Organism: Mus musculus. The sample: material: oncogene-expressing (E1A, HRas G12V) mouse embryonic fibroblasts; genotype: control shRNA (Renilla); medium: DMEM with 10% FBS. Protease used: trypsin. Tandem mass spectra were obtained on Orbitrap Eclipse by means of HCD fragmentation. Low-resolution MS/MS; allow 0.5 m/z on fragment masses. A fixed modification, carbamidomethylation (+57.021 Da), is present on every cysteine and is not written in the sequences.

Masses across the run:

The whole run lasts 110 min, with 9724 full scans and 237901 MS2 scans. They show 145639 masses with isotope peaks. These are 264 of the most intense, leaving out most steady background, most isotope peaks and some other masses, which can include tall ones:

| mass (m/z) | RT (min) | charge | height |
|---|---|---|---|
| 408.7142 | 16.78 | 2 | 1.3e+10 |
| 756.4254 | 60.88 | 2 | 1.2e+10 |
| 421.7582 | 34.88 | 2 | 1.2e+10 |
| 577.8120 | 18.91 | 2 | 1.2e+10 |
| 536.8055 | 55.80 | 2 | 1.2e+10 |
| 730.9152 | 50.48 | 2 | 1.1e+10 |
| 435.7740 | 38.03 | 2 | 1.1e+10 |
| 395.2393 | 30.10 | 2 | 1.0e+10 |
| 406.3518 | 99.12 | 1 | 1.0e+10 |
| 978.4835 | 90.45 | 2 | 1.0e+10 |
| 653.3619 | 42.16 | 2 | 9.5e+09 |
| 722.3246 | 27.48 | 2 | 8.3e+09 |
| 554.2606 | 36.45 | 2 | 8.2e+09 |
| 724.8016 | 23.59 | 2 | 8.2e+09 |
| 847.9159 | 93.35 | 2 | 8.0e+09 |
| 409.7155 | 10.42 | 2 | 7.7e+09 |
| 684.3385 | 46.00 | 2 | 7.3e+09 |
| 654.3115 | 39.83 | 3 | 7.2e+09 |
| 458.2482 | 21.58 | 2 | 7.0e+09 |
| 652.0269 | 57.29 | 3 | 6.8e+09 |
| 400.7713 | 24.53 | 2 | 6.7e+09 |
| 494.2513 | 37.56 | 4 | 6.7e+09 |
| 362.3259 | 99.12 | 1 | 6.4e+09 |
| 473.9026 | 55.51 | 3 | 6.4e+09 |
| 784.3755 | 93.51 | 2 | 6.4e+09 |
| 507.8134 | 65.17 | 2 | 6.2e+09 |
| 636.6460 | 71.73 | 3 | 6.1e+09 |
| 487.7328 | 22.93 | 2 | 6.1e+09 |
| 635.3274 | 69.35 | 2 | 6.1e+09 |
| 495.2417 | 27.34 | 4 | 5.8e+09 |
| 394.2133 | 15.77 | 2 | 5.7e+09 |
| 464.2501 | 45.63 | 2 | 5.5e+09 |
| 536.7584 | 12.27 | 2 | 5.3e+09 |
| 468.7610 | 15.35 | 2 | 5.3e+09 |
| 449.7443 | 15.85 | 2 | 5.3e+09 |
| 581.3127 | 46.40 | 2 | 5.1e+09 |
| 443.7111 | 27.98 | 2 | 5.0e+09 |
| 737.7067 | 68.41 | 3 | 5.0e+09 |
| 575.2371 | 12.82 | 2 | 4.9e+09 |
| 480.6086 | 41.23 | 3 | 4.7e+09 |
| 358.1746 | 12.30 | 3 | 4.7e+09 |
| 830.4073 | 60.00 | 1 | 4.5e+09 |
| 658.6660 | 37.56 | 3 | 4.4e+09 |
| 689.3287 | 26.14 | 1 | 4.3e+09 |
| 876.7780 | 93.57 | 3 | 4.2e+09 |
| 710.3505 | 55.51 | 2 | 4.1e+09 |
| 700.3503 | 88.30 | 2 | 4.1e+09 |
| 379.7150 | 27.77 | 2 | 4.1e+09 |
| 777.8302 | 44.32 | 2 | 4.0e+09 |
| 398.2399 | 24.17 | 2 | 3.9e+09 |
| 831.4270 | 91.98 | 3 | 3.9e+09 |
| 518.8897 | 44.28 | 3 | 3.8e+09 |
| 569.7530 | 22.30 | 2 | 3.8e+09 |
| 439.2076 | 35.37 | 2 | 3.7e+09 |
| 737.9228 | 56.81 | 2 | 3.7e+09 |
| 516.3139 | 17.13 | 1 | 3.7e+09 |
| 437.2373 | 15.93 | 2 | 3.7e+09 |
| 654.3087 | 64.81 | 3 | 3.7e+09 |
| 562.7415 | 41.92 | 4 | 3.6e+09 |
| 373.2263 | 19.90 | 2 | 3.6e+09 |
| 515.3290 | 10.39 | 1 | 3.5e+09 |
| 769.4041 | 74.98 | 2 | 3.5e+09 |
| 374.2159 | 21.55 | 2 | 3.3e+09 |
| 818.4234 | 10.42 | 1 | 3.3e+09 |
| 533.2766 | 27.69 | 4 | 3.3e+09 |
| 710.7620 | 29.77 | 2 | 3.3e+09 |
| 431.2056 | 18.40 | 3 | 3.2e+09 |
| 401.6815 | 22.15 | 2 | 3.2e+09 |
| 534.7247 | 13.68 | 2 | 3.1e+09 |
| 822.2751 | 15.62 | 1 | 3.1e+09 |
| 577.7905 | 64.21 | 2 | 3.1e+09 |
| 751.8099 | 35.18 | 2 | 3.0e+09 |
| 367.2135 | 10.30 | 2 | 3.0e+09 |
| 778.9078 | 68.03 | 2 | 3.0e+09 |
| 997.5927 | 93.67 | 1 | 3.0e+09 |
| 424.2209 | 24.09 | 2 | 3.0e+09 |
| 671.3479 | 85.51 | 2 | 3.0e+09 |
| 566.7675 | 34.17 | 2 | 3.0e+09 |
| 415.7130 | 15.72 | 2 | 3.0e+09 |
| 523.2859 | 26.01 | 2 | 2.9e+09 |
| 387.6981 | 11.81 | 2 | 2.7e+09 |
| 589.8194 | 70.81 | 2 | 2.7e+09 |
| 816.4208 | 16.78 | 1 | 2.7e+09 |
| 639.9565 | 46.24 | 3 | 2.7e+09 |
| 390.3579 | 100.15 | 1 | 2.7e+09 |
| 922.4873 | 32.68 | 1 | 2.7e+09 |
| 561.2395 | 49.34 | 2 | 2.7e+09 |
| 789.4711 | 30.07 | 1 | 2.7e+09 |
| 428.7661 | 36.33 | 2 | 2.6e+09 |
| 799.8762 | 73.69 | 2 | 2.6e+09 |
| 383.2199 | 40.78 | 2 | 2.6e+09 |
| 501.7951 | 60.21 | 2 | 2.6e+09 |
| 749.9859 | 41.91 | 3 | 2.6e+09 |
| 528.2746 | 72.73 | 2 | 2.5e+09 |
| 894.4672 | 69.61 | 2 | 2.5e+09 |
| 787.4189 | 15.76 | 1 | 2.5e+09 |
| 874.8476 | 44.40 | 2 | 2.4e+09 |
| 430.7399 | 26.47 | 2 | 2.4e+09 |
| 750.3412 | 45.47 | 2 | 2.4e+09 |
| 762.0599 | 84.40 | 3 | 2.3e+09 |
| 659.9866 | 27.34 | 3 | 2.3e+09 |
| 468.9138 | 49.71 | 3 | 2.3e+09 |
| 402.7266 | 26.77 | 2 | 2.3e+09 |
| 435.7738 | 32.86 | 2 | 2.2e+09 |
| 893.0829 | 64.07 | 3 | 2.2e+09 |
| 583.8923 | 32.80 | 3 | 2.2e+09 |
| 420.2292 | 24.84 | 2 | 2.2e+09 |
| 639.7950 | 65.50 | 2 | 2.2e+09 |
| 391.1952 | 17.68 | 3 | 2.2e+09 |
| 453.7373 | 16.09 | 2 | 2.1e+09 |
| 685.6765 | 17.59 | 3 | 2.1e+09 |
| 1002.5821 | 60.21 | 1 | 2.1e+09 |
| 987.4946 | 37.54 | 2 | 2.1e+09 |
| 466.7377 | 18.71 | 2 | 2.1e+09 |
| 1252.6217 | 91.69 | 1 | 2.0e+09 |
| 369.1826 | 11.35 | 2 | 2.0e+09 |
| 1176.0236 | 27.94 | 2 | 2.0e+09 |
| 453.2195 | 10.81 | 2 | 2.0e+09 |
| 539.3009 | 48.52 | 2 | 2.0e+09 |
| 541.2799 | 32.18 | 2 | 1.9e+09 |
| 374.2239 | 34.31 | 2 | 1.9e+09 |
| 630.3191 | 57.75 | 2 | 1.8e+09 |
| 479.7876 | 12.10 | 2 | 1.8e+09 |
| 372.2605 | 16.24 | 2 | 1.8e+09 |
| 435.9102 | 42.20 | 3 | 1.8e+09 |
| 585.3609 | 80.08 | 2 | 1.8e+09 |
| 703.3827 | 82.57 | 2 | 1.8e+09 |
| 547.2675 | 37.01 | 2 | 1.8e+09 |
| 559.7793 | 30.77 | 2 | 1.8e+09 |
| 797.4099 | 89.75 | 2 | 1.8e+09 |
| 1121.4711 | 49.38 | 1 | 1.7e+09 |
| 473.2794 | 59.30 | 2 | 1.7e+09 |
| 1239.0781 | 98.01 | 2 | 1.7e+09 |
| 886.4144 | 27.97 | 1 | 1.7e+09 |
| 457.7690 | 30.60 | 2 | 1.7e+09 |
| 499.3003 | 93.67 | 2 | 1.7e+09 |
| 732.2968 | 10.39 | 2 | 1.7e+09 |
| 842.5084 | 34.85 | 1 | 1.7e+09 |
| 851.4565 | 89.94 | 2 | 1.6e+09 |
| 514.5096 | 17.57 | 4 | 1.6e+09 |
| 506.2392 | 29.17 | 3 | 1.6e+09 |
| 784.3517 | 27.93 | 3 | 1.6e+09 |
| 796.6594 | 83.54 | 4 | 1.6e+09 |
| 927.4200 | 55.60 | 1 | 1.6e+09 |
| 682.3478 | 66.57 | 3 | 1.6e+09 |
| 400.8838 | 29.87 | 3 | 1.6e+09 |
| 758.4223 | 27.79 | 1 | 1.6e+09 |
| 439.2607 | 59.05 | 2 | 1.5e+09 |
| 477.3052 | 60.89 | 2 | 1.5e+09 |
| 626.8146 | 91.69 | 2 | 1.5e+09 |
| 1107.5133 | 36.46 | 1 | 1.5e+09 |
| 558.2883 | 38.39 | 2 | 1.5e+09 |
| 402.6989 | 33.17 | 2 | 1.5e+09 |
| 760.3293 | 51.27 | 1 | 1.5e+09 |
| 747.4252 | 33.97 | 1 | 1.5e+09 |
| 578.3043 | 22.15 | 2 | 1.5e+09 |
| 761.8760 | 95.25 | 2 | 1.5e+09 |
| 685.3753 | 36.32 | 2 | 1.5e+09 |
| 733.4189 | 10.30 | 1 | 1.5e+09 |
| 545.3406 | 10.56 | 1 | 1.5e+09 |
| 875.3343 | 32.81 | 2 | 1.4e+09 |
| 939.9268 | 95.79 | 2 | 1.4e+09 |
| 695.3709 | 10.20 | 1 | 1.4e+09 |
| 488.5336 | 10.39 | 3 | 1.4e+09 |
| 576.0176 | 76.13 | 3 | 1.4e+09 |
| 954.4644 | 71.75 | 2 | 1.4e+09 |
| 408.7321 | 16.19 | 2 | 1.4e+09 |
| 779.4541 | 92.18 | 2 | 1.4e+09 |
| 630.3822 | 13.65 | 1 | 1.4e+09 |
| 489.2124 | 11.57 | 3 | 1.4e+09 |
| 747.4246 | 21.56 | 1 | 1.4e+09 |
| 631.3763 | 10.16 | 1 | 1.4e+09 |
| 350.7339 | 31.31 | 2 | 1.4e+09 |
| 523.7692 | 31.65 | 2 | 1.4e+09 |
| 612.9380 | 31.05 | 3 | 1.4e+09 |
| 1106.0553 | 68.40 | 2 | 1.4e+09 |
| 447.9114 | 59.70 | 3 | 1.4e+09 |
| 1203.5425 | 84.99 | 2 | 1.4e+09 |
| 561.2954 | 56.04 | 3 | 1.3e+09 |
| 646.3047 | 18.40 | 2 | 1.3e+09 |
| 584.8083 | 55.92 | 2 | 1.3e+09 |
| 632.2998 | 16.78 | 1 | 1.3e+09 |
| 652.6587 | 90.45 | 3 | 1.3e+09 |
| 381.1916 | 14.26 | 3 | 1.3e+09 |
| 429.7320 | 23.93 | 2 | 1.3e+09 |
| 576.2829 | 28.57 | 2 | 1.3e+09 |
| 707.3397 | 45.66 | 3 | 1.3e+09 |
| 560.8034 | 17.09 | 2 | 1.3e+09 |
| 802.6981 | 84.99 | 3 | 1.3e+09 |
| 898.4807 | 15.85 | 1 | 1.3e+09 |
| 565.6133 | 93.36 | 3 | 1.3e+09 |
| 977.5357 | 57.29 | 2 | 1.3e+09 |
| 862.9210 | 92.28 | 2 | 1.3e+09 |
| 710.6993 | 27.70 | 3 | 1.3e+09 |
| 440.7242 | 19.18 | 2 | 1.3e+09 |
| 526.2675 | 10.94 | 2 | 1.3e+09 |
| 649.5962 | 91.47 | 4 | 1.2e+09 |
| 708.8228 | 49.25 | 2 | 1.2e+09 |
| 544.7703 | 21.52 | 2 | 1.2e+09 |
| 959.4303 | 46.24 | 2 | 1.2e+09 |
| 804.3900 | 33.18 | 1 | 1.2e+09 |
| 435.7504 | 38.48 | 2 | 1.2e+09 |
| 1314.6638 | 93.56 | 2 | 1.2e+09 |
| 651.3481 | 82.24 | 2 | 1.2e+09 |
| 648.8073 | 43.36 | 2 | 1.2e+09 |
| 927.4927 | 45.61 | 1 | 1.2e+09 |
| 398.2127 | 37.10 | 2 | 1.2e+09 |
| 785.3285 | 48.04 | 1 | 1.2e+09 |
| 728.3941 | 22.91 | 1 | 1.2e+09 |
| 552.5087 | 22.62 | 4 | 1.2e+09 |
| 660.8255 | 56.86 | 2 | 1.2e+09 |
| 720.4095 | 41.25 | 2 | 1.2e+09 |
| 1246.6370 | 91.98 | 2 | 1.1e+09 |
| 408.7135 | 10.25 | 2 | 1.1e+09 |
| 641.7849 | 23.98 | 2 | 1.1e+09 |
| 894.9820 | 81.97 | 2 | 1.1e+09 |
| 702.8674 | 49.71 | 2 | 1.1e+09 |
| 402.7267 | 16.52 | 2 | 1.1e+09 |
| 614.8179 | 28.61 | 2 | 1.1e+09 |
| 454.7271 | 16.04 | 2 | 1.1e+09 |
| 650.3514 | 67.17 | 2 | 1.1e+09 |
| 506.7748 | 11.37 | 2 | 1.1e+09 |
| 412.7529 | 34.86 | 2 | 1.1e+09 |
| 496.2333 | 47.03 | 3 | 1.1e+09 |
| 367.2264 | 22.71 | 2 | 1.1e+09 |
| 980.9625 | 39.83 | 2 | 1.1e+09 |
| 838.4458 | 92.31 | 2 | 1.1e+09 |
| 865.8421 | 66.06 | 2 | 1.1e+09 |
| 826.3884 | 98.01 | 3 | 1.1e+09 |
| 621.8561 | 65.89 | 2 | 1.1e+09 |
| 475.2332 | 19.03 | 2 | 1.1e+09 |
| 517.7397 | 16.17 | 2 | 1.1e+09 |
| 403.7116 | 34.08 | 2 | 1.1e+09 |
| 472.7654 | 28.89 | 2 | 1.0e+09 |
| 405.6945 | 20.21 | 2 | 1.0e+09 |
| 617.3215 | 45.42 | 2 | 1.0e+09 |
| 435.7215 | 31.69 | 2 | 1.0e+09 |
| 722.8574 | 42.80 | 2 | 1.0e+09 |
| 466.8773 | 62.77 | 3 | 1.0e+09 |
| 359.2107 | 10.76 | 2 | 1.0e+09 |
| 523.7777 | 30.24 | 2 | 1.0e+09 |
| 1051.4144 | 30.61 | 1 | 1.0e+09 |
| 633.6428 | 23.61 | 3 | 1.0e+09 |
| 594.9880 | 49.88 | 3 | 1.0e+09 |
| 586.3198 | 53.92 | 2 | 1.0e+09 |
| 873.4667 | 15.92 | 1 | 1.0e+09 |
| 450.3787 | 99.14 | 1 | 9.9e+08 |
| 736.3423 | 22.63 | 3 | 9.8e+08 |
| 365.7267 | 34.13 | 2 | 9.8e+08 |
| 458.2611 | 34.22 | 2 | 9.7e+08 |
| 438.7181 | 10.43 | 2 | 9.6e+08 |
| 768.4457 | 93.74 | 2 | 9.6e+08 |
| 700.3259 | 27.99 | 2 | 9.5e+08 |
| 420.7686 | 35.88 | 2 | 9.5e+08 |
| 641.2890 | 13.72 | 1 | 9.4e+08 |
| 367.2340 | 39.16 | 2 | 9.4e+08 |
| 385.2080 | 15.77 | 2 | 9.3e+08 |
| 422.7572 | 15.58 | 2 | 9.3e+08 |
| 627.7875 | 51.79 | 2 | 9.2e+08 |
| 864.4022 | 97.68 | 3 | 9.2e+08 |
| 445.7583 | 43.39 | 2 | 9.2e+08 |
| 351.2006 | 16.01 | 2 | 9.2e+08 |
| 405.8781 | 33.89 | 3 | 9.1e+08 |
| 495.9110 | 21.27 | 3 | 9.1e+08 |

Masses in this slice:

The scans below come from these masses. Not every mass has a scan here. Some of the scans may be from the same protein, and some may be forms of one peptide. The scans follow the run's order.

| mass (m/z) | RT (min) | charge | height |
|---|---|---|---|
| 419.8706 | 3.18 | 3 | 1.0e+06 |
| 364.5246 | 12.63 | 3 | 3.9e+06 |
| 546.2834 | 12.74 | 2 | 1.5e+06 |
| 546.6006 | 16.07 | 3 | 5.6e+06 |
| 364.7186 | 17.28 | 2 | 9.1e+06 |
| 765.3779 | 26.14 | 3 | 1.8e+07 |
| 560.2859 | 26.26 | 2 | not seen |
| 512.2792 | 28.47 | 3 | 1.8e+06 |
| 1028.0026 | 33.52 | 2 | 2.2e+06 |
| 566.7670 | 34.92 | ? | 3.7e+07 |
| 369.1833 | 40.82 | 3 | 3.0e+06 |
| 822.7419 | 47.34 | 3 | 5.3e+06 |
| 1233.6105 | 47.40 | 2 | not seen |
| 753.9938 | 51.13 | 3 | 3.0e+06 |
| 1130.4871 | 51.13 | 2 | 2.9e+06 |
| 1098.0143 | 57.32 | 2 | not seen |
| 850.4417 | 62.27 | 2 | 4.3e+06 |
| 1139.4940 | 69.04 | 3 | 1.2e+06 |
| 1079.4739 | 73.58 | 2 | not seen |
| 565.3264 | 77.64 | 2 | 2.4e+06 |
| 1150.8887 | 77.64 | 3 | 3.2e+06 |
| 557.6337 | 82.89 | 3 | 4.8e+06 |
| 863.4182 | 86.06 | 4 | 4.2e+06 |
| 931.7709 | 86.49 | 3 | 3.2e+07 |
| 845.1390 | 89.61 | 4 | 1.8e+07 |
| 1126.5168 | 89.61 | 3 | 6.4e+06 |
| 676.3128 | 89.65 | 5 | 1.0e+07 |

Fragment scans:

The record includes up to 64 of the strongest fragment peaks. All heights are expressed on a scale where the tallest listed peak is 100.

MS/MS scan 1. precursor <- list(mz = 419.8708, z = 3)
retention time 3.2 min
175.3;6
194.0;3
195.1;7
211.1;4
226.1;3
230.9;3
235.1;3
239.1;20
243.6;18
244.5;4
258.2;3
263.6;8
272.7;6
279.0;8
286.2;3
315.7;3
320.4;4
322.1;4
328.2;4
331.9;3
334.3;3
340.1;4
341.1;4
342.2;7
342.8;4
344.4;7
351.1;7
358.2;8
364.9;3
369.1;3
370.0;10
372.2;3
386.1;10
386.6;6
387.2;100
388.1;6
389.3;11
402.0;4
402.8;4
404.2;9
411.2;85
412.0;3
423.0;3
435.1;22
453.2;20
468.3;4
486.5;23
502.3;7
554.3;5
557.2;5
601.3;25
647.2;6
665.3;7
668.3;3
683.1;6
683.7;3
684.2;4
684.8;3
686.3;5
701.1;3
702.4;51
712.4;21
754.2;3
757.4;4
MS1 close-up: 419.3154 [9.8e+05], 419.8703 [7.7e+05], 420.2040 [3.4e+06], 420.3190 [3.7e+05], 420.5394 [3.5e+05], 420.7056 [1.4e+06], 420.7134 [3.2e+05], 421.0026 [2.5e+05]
Assignment: EHHPAEAPGGQK
Estimated probability: 99%
Alternatives: none
Explained peaks:
389.3  y4
486.5  y5
243.6  y5^2
279.0  y6^2
686.3  y7
757.4  y8
404.2  b3
435.1  b8^2
386.1  b3-H2O
239.1  a2

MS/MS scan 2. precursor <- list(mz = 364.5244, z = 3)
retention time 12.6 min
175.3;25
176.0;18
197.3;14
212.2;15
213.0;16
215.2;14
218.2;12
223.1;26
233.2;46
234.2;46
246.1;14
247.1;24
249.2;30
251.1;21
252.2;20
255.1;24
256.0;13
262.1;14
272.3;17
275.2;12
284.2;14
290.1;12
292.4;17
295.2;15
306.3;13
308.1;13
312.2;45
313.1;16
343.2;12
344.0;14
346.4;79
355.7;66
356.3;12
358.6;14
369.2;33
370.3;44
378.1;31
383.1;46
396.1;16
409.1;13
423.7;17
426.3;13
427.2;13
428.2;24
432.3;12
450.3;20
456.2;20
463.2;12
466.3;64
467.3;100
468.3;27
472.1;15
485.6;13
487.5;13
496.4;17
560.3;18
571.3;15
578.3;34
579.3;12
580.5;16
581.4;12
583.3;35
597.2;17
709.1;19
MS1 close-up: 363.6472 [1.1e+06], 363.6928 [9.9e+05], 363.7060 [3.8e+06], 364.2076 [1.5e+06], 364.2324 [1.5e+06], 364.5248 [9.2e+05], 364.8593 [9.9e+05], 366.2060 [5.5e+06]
Assignment: EEHISLAHR
Estimated probability: 99%
Alternatives: none
Explained peaks:
175.3  y1
312.2  y2
383.1  y3
496.4  y4
583.3  y5
292.4  y5^2
233.2  y6^3
396.1  b3
255.1  b4^2
355.7  b6^2
378.1  b3-H2O
346.4  b6-H2O^2

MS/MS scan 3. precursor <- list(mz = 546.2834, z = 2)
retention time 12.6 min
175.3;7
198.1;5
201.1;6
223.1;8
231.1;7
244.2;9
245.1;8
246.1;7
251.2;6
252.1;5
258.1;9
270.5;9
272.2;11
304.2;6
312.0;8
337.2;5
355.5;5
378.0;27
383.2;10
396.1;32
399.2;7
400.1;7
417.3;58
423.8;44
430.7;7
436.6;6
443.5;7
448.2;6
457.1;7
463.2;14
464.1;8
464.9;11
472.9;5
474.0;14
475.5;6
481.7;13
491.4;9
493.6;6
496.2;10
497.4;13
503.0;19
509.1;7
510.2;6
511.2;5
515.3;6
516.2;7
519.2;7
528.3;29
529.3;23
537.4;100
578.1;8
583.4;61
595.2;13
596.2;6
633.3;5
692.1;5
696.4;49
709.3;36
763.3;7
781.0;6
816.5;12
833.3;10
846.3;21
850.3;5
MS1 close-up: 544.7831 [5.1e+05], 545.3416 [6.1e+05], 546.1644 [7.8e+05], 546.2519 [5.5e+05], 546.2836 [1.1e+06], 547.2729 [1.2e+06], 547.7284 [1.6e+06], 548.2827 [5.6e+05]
The same neutral mass as scan 2, in a different charge state and at about the same time. The peaks in common include scan 2's b3, y2, y3, y4 and y5.
Assignment: EEHISLAHR
Estimated probability: 99%
Alternatives: none
Explained peaks:
312.0  y2
383.2  y3
496.2  y4
583.4  y5
696.4  y6
833.3  y7
417.3  y7^2
481.7  y8^2
396.1  b3
509.1  b4
709.3  b6
816.5  y7-NH3
231.1  a2
537.4  precursor-H2O^2

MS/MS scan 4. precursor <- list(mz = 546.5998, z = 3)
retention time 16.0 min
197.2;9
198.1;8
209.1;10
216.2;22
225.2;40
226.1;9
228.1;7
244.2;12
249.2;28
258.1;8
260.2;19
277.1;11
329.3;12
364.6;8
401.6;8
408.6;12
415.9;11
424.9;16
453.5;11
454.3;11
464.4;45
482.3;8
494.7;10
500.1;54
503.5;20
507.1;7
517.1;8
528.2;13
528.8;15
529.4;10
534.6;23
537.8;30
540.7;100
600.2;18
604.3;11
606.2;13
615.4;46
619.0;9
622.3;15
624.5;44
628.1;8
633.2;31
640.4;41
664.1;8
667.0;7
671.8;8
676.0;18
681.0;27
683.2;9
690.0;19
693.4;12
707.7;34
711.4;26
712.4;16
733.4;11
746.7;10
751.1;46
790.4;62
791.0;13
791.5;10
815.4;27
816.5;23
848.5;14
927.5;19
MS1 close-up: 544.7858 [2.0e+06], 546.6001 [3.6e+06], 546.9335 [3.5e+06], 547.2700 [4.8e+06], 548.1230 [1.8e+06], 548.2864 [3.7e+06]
Assignment: HSSAAADAHGEGSSLLK
Estimated probability: 99%
Alternatives: none
Explained peaks:
260.2  y2
604.3  y6
733.4  y7
790.4  y8
927.5  y9
464.4  y9^2
500.1  y10^2
664.1  y14^2
707.7  y15^2
751.1  y16^2
225.2  b2
228.1  b5^2
640.4  b7
711.4  b8
424.9  b9^2
453.5  b10^2
633.2  b14^2
690.0  b15^2
746.7  b16^2
622.3  b7-H2O
415.9  b9-H2O^2
624.5  b14-H2O^2
681.0  b15-H2O^2
197.2  a2
540.7  precursor-H2O^3
712.4  b8 13C

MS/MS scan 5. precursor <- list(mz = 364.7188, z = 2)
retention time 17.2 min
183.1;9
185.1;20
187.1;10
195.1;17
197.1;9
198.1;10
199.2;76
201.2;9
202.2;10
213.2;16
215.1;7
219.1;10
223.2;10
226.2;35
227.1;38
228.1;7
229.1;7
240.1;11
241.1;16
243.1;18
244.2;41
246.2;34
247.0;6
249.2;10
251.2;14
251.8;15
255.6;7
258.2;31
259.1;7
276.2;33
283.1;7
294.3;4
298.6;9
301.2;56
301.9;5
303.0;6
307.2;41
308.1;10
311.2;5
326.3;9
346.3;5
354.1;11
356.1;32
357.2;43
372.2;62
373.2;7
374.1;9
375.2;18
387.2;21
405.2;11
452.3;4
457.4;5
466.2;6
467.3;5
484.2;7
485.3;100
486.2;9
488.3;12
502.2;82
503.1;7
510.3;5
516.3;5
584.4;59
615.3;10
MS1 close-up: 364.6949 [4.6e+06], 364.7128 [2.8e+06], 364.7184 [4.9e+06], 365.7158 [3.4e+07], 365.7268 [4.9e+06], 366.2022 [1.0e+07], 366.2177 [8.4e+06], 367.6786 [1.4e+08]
Assignment: GSVLAGPK
Estimated probability: 99%
Alternatives: none
Explained peaks:
244.2  y2
301.2  y3
372.2  y4
485.3  y5
584.4  y6
357.2  b4
283.1  y3-H2O
226.2  y2-H2O or b3-H2O
356.1  precursor-H2O^2
373.2  y4 13C
486.2  y5 13C

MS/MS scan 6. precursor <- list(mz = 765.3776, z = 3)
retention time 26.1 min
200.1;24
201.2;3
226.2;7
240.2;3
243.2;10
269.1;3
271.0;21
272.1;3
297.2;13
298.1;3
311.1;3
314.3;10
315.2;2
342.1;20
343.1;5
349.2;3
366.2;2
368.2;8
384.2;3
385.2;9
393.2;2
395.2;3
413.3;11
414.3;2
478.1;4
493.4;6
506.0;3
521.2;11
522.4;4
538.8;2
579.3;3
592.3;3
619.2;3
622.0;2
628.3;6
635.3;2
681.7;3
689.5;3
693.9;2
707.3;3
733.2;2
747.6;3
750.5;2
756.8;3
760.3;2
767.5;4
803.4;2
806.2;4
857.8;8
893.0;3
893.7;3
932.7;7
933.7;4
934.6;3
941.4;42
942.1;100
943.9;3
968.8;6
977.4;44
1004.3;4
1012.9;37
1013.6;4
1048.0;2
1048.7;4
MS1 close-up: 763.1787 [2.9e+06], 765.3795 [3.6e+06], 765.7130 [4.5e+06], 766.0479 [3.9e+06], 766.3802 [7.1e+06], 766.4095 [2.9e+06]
Assignment: AAGAAAPASQHPATGTGAVQTEAMK
Estimated probability: 99%
Alternatives: none
Explained peaks:
349.2  y3
478.1  y4
579.3  y5
707.3  y6
806.2  y7
893.0  y18^2
941.4  y19^2
977.4  y20^2
1012.9  y21^2
1048.0  y22^2
200.1  b3
271.0  b4
342.1  b5
413.3  b6
243.2  a4
385.2  a6
414.3  b6 13C

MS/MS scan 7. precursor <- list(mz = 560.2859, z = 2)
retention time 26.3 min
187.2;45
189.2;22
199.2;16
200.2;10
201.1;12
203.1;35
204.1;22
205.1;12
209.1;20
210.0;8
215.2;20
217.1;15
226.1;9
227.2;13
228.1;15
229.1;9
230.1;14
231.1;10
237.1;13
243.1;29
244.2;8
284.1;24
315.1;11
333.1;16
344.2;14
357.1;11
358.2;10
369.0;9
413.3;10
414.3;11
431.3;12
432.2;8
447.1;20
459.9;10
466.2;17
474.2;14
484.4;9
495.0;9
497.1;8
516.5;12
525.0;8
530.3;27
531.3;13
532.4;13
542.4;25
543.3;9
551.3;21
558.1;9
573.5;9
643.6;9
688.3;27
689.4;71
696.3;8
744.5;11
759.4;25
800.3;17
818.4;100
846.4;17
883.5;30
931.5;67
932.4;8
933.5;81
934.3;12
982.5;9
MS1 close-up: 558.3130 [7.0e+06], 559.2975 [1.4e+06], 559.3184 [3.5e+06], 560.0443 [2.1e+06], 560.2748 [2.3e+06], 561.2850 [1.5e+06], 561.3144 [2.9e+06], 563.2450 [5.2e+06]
Assignment: SVSSADVEVAR
Estimated probability: 99%
Alternatives: none
Explained peaks:
474.2  y4
688.3  y6
759.4  y7
846.4  y8
933.5  y9
187.2  b2
228.1  y2-H2O
333.1  a4
551.3  precursor-H2O^2

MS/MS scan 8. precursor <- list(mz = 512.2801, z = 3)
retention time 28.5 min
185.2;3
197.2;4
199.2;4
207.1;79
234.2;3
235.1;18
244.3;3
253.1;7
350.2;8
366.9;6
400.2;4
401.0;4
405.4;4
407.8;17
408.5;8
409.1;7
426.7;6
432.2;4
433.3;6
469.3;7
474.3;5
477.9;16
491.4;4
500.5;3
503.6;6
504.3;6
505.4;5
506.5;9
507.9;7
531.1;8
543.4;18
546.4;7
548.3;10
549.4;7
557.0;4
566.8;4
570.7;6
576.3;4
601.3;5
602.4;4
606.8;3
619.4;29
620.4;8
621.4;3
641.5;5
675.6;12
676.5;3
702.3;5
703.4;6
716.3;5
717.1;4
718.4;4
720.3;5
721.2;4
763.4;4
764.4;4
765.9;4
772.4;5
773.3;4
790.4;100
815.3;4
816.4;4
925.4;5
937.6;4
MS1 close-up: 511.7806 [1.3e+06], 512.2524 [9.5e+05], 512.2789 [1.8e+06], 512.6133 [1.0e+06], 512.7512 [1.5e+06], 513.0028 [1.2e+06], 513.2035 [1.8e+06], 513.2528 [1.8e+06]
Assignment: TMTGLDTPVLM[Oxidation]VIK
Estimated probability: 90%
Alternatives: none
Explained peaks:
408.5  y7^2
504.3  b5
720.3  b7
619.4  y5 or b6

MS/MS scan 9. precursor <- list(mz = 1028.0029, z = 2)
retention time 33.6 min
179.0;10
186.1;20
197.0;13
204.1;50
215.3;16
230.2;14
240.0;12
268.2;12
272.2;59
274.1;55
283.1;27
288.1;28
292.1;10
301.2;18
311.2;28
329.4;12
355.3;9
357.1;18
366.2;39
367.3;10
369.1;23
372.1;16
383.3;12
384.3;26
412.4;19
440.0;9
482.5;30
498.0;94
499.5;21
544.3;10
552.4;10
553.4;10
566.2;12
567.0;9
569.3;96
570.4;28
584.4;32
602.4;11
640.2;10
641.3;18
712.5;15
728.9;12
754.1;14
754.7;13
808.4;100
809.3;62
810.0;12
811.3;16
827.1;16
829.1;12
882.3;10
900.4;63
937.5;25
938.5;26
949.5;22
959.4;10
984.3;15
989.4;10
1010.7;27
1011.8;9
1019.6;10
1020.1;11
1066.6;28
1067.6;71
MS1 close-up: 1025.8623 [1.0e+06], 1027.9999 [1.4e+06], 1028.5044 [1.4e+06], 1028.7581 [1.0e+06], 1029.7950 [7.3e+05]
Assignment: AVSAATTTSAQEEPAAAPEPR
Estimated probability: 90%
Alternatives: none
Explained peaks:
272.2  y2
569.3  y5
640.2  y6
808.4  y8
937.5  y9
1066.6  y10
602.4  b7
989.4  b11
311.2  b4-H2O
584.4  b7-H2O
230.2  a3
301.2  a4
570.4  y5 13C
809.3  y8 13C

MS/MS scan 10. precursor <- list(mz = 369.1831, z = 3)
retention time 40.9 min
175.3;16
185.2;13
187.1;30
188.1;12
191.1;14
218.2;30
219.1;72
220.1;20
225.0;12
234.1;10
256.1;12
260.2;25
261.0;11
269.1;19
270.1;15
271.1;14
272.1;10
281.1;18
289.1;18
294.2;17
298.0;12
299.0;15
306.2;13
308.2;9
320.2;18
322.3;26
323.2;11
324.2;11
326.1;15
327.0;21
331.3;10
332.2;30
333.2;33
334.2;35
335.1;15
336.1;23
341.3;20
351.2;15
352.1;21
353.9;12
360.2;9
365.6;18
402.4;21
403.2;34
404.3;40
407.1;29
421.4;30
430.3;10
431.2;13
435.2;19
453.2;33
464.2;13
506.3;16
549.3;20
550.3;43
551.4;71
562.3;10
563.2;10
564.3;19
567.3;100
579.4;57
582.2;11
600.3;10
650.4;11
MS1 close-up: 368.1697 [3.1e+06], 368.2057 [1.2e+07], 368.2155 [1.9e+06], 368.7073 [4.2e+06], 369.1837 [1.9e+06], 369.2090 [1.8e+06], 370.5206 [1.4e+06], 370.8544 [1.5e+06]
Assignment: DMESHVFLK
Estimated probability: 90%
Alternatives: none
Explained peaks:
260.2  y2
407.1  y3
506.3  y4
322.3  y5^2
430.3  y7^2
600.3  b5
219.1  a2

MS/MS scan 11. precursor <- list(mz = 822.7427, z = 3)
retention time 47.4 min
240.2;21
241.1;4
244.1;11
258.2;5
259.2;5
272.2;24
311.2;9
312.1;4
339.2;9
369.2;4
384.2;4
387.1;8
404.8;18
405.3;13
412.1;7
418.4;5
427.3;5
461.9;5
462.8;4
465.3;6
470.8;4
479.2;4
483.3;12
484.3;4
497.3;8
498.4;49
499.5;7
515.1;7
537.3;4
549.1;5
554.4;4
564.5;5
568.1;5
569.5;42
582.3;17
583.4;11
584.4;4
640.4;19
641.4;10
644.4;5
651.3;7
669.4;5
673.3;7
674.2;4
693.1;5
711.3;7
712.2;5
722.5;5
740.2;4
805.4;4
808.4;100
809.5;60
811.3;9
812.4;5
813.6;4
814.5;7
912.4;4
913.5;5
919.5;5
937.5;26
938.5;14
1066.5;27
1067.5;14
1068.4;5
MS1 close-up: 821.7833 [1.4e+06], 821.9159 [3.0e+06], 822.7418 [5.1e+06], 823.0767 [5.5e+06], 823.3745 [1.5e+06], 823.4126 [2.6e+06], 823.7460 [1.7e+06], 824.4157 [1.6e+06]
Compared with scan 9, this peptide measures about 411.22 Da heavier. Recurring here: scan 9's y2, y5, y6, y8, y9 and y10.
Assignment: TAAPAAVSAATTTSAQEEPAAAPEPR
Estimated probability: 99%
Alternatives: none
Explained peaks:
272.2  y2
498.4  y4
569.5  y5
640.4  y6
711.3  y7
808.4  y8
404.8  y8^2
937.5  y9
1066.5  y10
244.1  b3
483.3  b6
582.3  b7
669.4  b8
811.3  b10
912.4  b11
919.5  y9-H2O
465.3  b6-H2O
651.3  b8-H2O
722.5  b9-H2O
484.3  b6 13C
499.5  y4 13C
641.4  y6 13C
809.5  y8 13C
812.4  b10 13C
938.5  y9 13C
1067.5  y10 13C

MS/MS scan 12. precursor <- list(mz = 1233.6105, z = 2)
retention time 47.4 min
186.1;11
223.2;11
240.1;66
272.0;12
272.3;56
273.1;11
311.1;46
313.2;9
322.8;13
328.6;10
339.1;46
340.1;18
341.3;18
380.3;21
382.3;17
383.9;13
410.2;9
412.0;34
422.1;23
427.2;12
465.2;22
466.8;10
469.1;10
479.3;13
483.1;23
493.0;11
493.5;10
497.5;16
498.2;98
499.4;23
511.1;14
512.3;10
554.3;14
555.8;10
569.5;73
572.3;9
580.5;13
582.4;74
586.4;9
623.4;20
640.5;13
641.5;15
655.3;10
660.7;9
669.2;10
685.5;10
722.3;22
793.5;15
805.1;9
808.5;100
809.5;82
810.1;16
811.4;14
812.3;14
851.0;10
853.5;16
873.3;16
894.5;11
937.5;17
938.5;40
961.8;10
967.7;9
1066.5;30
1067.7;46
The same neutral mass as scan 11, in a different charge state and at about the same time. The peaks in common include that scan's b10, y2, y4, y5, y6, y8, y9 and y10.
Assignment: TAAPAAVSAATTTSAQEEPAAAPEPR
Estimated probability: 99%
Alternatives: none
Explained peaks:
272.3  y2
498.2  y4
569.5  y5
640.5  y6
808.5  y8
937.5  y9
1066.5  y10
341.3  b4
412.0  b5
483.1  b6
582.4  b7
669.2  b8
811.4  b10
623.4  y6-NH3
465.2  b6-H2O
722.3  b9-H2O
793.5  b10-H2O
894.5  b11-H2O
313.2  a4
554.3  a7
641.5  a8
499.4  y4 13C

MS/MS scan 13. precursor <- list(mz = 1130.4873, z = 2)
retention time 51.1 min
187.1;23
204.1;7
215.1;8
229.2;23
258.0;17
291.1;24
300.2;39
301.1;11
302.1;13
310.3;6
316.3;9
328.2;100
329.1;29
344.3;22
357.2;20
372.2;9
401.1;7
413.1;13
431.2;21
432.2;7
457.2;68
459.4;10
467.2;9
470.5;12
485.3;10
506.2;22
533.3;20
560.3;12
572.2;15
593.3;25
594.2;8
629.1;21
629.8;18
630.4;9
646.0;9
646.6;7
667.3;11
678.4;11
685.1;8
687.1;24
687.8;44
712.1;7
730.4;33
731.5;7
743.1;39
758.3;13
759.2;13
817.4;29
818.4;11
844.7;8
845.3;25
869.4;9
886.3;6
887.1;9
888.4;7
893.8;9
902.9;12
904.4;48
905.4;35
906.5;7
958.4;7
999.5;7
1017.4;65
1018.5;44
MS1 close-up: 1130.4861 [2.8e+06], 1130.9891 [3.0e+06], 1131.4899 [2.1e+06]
Assignment: [Acetyl]-ADVEDGEEPCVLSSHSGSAGSK
Estimated probability: 99%
Alternatives: none
Explained peaks:
291.1  y3
506.2  y6
593.3  y7
730.4  y8
817.4  y9
904.4  y10
1017.4  y11
687.8  y14^2
229.2  b2
328.2  b3
457.2  b4
572.2  b5
629.1  b6
758.3  b7
887.1  b8
344.3  y4-H2O
431.2  y5-H2O
886.3  y10-H2O
999.5  y11-H2O
310.3  b3-H2O
869.4  b8-H2O
300.2  a3
594.2  y7 13C
731.5  y8 13C
818.4  y9 13C
905.4  y10 13C
1018.5  y11 13C

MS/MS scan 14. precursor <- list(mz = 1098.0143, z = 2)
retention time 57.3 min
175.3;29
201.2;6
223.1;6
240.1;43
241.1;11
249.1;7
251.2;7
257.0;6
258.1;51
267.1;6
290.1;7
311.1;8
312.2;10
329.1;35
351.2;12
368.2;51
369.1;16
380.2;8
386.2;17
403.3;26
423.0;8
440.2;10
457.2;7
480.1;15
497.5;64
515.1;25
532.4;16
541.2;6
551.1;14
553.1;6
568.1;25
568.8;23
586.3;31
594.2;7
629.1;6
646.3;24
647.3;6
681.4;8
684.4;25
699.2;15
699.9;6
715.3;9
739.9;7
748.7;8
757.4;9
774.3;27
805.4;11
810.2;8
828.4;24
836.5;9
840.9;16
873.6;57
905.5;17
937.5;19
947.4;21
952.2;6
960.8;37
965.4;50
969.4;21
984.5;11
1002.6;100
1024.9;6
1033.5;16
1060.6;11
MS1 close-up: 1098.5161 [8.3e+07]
Assignment: EQQEAIEHIDEVQNEIDR
Estimated probability: 99%
Alternatives: none
Explained peaks:
290.1  y2
403.3  y3
532.4  y4
646.3  y5
774.3  y6
873.6  y7
1002.6  y8
684.4  y11^2
805.4  y13^2
840.9  y14^2
905.5  y15^2
969.4  y16^2
1033.5  y17^2
258.1  b2
386.2  b3
515.1  b4
586.3  b5
828.4  b7
965.4  b8
757.4  y6-NH3
984.5  y8-H2O
739.9  y12-H2O^2
240.1  b2-H2O
368.2  b3-H2O
681.4  b6-H2O
947.4  b8-H2O
1060.6  b9-H2O
937.5  a8
647.3  y5 13C

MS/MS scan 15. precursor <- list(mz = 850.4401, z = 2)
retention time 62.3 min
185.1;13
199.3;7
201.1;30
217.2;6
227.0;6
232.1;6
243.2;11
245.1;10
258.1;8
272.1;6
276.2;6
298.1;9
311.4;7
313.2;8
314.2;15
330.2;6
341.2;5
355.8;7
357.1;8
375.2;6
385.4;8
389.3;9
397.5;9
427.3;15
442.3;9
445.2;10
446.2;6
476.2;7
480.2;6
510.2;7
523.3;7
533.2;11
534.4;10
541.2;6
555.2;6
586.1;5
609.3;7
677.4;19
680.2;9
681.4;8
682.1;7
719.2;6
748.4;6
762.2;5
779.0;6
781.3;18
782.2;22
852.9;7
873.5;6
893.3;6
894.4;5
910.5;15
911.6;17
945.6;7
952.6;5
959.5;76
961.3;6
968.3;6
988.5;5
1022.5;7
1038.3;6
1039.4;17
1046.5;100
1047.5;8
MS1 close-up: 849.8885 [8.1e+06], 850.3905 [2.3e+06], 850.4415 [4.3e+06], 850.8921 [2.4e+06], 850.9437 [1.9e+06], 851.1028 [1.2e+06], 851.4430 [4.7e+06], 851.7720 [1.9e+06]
Assignment: ALLEAGVSPNAPNSFGR
Estimated probability: 99%
Alternatives: none
Explained peaks:
232.1  y2
677.4  y6
748.4  y7
959.5  y9
1046.5  y10
185.1  b2
298.1  b3
427.3  b4
555.2  b6
952.6  b10
1047.5  y10 13C

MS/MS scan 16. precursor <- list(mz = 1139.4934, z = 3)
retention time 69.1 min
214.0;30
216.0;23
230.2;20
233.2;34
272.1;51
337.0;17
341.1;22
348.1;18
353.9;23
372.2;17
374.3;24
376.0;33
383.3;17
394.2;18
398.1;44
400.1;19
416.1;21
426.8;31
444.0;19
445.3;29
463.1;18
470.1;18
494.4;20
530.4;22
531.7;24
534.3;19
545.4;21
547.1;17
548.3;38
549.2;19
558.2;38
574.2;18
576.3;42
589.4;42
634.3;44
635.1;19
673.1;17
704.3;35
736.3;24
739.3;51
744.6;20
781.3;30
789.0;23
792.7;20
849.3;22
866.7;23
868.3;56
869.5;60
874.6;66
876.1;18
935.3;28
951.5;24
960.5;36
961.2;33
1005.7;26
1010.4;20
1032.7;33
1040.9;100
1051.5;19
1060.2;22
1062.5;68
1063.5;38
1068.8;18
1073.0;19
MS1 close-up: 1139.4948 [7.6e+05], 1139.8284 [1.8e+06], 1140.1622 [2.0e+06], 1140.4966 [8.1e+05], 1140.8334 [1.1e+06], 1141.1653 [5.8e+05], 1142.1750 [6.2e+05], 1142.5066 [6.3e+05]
Assignment: SAGCSLCSAGWSLCTAGNVAQTDGHSFSSSTPR
Estimated probability: 99%
Alternatives: none
Explained peaks:
272.1  y2
547.1  y5
634.3  y6
781.3  y7
868.3  y8
1062.5  y10
531.7  y10^2
589.4  y11^2
739.3  y14^2
789.0  y15^2
874.6  y17^2
960.5  y19^2
1040.9  y20^2
216.0  b3
376.0  b4
463.1  b5
576.3  b6
736.3  b7
951.5  b10 or y19-H2O^2
1005.7  y9 or b20^2
1063.5  y10 13C

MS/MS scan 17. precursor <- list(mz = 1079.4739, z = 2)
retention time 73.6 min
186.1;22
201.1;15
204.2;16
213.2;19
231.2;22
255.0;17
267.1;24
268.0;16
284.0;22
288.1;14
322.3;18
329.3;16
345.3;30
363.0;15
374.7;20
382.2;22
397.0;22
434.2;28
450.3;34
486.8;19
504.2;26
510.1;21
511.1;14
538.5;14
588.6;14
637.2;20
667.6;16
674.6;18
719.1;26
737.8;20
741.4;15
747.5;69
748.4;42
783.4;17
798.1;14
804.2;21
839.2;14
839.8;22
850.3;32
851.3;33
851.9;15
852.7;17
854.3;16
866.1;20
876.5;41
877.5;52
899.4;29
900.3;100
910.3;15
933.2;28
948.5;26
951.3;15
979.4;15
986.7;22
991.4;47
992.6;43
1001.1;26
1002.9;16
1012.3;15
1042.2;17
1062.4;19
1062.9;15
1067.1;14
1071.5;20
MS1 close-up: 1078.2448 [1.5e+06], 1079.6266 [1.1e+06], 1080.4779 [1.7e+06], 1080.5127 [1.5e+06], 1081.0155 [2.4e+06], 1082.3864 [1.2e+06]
Assignment: FTNASDDDVAMDEPSLQFR
Estimated probability: 90%
Alternatives: none
Explained peaks:
322.3  y2
450.3  y3
747.5  y6
876.5  y7
991.4  y8
363.0  b3
434.2  b4
231.2  b2-H2O
345.3  b3-H2O
504.2  b5-NH3
748.4  y6 13C

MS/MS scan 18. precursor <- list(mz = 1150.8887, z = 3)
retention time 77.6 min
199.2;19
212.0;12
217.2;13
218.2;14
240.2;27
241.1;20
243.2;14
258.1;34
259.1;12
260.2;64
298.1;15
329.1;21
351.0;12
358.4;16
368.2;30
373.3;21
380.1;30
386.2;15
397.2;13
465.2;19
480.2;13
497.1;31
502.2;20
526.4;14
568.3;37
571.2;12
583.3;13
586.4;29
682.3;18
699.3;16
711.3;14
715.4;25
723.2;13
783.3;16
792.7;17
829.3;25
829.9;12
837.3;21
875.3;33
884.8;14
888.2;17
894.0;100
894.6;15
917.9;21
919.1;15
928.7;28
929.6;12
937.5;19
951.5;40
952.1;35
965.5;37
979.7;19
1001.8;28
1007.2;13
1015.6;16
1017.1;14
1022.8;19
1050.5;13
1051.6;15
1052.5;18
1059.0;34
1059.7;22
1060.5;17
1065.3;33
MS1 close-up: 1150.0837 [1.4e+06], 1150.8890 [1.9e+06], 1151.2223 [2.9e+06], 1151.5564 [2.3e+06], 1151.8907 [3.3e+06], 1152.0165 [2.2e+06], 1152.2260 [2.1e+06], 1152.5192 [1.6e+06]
Relative to scan 14, this peptide measures about 1255.63 Da heavier. The peaks in common include scan 14's b2, b3, b5 and b8.
Assignment: EQQEAIEHIDEVQN[Deamidated]EIDRLNEQASEEILK
Estimated probability: 75%
Alternatives: EQQEAIEHIDEVQNEIDRLN[Deamidated]EQASEEILK [10%]
Localization is not certain.
Explained peaks for the leading candidate:
260.2  y2
373.3  y3
502.2  y4
894.0  y15^2
951.5  y16^2
1015.6  y17^2
1065.3  y18^2
875.3  y22^3
1022.8  y26^3
258.1  b2
386.2  b3
586.4  b5
699.3  b6
965.5  b8
240.2  b2-H2O
368.2  b3-H2O
568.3  b5-H2O
682.3  b6-NH3

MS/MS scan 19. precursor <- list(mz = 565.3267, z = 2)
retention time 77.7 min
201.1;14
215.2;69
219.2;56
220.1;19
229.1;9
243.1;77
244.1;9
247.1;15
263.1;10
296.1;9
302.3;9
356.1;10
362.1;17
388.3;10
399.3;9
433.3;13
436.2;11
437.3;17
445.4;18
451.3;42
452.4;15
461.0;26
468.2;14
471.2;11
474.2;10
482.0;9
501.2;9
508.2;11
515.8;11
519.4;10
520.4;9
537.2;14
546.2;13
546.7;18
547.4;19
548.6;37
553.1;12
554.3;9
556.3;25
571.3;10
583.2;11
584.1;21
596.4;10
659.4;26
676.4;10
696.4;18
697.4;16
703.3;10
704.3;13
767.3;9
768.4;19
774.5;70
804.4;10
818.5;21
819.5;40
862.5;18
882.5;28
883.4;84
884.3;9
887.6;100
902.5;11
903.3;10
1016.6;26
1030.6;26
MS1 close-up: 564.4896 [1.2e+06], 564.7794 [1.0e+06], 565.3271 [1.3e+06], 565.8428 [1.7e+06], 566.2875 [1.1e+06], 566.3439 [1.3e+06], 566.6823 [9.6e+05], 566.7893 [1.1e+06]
Assignment: LEIDLTGALGK
Estimated probability: 99%
Alternatives: none
Explained peaks:
388.3  y4
445.4  y5
546.2  y6
659.4  y7
774.5  y8
887.6  y9
1016.6  y10
243.1  b2
356.1  b3
471.2  b4
215.2  a2

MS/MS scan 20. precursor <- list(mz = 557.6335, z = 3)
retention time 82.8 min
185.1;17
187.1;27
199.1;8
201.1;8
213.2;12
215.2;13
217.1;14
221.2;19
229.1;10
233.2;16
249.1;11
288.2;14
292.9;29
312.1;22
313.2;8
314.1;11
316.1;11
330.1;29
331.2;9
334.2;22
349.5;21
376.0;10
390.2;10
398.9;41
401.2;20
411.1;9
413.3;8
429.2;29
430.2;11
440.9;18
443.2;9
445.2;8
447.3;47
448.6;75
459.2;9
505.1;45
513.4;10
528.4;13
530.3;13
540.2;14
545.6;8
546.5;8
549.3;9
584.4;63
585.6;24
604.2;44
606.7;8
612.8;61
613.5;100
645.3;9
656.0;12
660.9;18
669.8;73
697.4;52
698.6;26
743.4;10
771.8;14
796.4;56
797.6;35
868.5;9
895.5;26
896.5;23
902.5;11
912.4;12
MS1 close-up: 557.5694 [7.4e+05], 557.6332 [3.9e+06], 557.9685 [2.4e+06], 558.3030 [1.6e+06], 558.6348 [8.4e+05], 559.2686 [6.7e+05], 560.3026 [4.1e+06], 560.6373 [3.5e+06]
Assignment: EGFLDTLVVLHGSGAR
Estimated probability: 99%
Alternatives: none
Explained peaks:
390.2  y4
584.4  y6
697.4  y7
796.4  y8
398.9  y8^2
895.5  y9
448.6  y9^2
505.1  y10^2
669.8  y13^2
771.8  y15^2
187.1  b2
334.2  b3
229.1  y2-NH3
316.1  b3-H2O
645.3  b6-H2O
447.3  y5 or b4
612.8  y12^2 or b11^2
698.6  y7 13C
797.6  y8 13C

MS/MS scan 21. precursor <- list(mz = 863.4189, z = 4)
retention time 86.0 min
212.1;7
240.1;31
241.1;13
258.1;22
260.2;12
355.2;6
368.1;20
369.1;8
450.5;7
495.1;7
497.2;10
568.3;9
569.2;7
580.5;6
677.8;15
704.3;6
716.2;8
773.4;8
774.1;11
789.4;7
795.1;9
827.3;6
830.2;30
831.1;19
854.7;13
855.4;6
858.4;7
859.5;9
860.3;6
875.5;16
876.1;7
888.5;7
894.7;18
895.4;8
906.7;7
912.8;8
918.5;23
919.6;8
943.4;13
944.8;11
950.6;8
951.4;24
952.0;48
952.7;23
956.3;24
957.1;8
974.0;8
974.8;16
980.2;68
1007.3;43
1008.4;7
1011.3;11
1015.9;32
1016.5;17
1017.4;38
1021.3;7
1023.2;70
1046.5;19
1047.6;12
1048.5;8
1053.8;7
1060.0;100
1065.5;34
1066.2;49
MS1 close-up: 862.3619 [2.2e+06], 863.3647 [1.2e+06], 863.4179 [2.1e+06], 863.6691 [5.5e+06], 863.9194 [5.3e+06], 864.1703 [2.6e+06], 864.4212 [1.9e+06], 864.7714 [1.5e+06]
Assignment: EQQEAIEHIDEVQNEIDRLNEQ[Deamidated]ASEEILK
Estimated probability: 55%
Alternatives: EQQEAIEHIDEVQNEIDRLN[Deamidated]EQASEEILK [40%]
Localization is not certain.
Explained peaks for the leading candidate:
260.2  y2
789.4  y7
918.5  y8
716.2  y12^2
773.4  y13^2
830.2  y14^2
894.7  y15^2
951.4  y16^2
1015.9  y17^2
258.1  b2
1011.3  b17^2
355.2  y3-H2O
240.1  b2-H2O
368.1  b3-H2O
497.2  b4-H2O
568.3  b5-H2O
1065.5  y18^2 or y27^3
919.6  y8 13C

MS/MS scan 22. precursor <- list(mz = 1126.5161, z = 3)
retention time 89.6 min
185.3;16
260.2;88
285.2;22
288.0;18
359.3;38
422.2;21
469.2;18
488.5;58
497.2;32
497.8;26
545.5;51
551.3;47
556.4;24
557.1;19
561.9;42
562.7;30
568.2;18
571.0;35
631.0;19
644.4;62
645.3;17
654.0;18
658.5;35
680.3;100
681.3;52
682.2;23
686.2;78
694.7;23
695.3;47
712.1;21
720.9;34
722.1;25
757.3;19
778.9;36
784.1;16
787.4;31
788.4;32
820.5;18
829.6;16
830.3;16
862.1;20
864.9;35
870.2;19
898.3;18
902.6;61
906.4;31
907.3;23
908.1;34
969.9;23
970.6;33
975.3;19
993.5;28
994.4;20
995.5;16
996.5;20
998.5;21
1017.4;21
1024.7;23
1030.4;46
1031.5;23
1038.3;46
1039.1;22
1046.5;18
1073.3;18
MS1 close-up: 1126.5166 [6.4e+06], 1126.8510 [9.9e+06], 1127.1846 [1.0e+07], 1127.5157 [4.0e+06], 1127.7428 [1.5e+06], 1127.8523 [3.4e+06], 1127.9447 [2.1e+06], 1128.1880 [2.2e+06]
Assignment: RQHEEPESFFTWFTDHSDAGADELGEVIK
Estimated probability: 99%
Alternatives: none
Explained peaks:
260.2  y2
359.3  y3
545.5  y5
658.5  y6
787.4  y7
1030.4  y10
720.9  y14^2
285.2  b2
422.2  b3
551.3  b4
680.3  b5
906.4  b7
993.5  b8
497.2  b8^2
571.0  b9^2
644.4  b10^2
1038.3  b16^2
975.3  b8-H2O
902.6  y17^2 or y8
681.3  b5 13C
907.3  b7 13C
994.4  b8 13C
1031.5  y10 13C

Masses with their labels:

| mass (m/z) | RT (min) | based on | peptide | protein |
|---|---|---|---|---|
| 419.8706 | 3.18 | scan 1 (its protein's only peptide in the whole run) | EHHPAEAPGGQK | Camsap2 (rests on one peptide) |
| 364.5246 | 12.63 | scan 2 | EEHISLAHR | Sh3kbp1 |
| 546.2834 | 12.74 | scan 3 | EEHISLAHR | Sh3kbp1 |
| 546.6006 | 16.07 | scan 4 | HSSAAADAHGEGSSLLK | Oxr1 |
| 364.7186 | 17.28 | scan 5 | GSVLAGPK | Wasf2 |
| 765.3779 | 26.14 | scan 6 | AAGAAAPASQHPATGTGAVQTEAMK | Caprin1 |
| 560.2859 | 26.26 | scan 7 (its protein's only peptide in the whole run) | SVSSADVEVAR | Baiap2 (rests on one peptide) |
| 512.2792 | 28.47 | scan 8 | TMTGLDTPVLM[Oxidation]VIK | Oxr1 |
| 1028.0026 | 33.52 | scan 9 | AVSAATTTSAQEEPAAAPEPR | Srrm1 |
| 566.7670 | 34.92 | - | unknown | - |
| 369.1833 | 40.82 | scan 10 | DMESHVFLK | Med15 |
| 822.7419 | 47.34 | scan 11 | TAAPAAVSAATTTSAQEEPAAAPEPR | Srrm1 |
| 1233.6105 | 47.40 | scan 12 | TAAPAAVSAATTTSAQEEPAAAPEPR | Srrm1 |
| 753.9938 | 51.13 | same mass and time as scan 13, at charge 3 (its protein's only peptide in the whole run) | [Acetyl]-ADVEDGEEPCVLSSHSGSAGSK | Rnf7 (rests on one peptide) |
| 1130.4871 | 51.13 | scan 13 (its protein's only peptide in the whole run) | [Acetyl]-ADVEDGEEPCVLSSHSGSAGSK | Rnf7 (rests on one peptide) |
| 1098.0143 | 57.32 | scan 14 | EQQEAIEHIDEVQNEIDR | Set |
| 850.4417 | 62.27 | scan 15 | ALLEAGVSPNAPNSFGR | Cdkn2a |
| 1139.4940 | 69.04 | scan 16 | SAGCSLCSAGWSLCTAGNVAQTDGHSFSSSTPR | Cdkn2a |
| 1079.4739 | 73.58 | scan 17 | FTNASDDDVAMDEPSLQFR | Frmd8 |
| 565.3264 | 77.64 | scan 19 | LEIDLTGALGK | Ttc27 |
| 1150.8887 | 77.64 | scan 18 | EQQEAIEHIDEVQN[Deamidated]EIDRLNEQASEEILK (site uncertain) | Set |
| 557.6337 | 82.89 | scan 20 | EGFLDTLVVLHGSGAR | Cdkn2a |
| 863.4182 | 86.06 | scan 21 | EQQEAIEHIDEVQNEIDRLNEQ[Deamidated]ASEEILK (site uncertain) | Set |
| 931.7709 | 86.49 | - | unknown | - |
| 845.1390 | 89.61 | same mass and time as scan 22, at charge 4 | RQHEEPESFFTWFTDHSDAGADELGEVIK | Set |
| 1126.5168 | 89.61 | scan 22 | RQHEEPESFFTWFTDHSDAGADELGEVIK | Set |
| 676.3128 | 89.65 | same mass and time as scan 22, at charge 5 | RQHEEPESFFTWFTDHSDAGADELGEVIK | Set |

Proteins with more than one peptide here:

- Scans 4 and 8: 2 peptides of Oxidation resistance protein 1 (Oxr1, Q4KMM3). These scans cover residues 524-540 and 747-760 of its 866 residues.
- Scans 9, 11 and 12: 2 peptides of Serine/arginine repetitive matrix protein 1 (Srrm1, Q52KI8). These scans cover residues 885-910 of its 946 residues.
- Scans 14, 18, 21 and 22: 3 peptides of Protein SET (Set, Q9EQU5). These scans cover residues 39-67 and 193-221 of its 289 residues.
- Scans 15, 16 and 20: 3 peptides of Cyclin-dependent kinase inhibitor 2A (Cdkn2a, P51480). These scans cover residues 22-38, 80-95 and 124-156 of its 168 residues.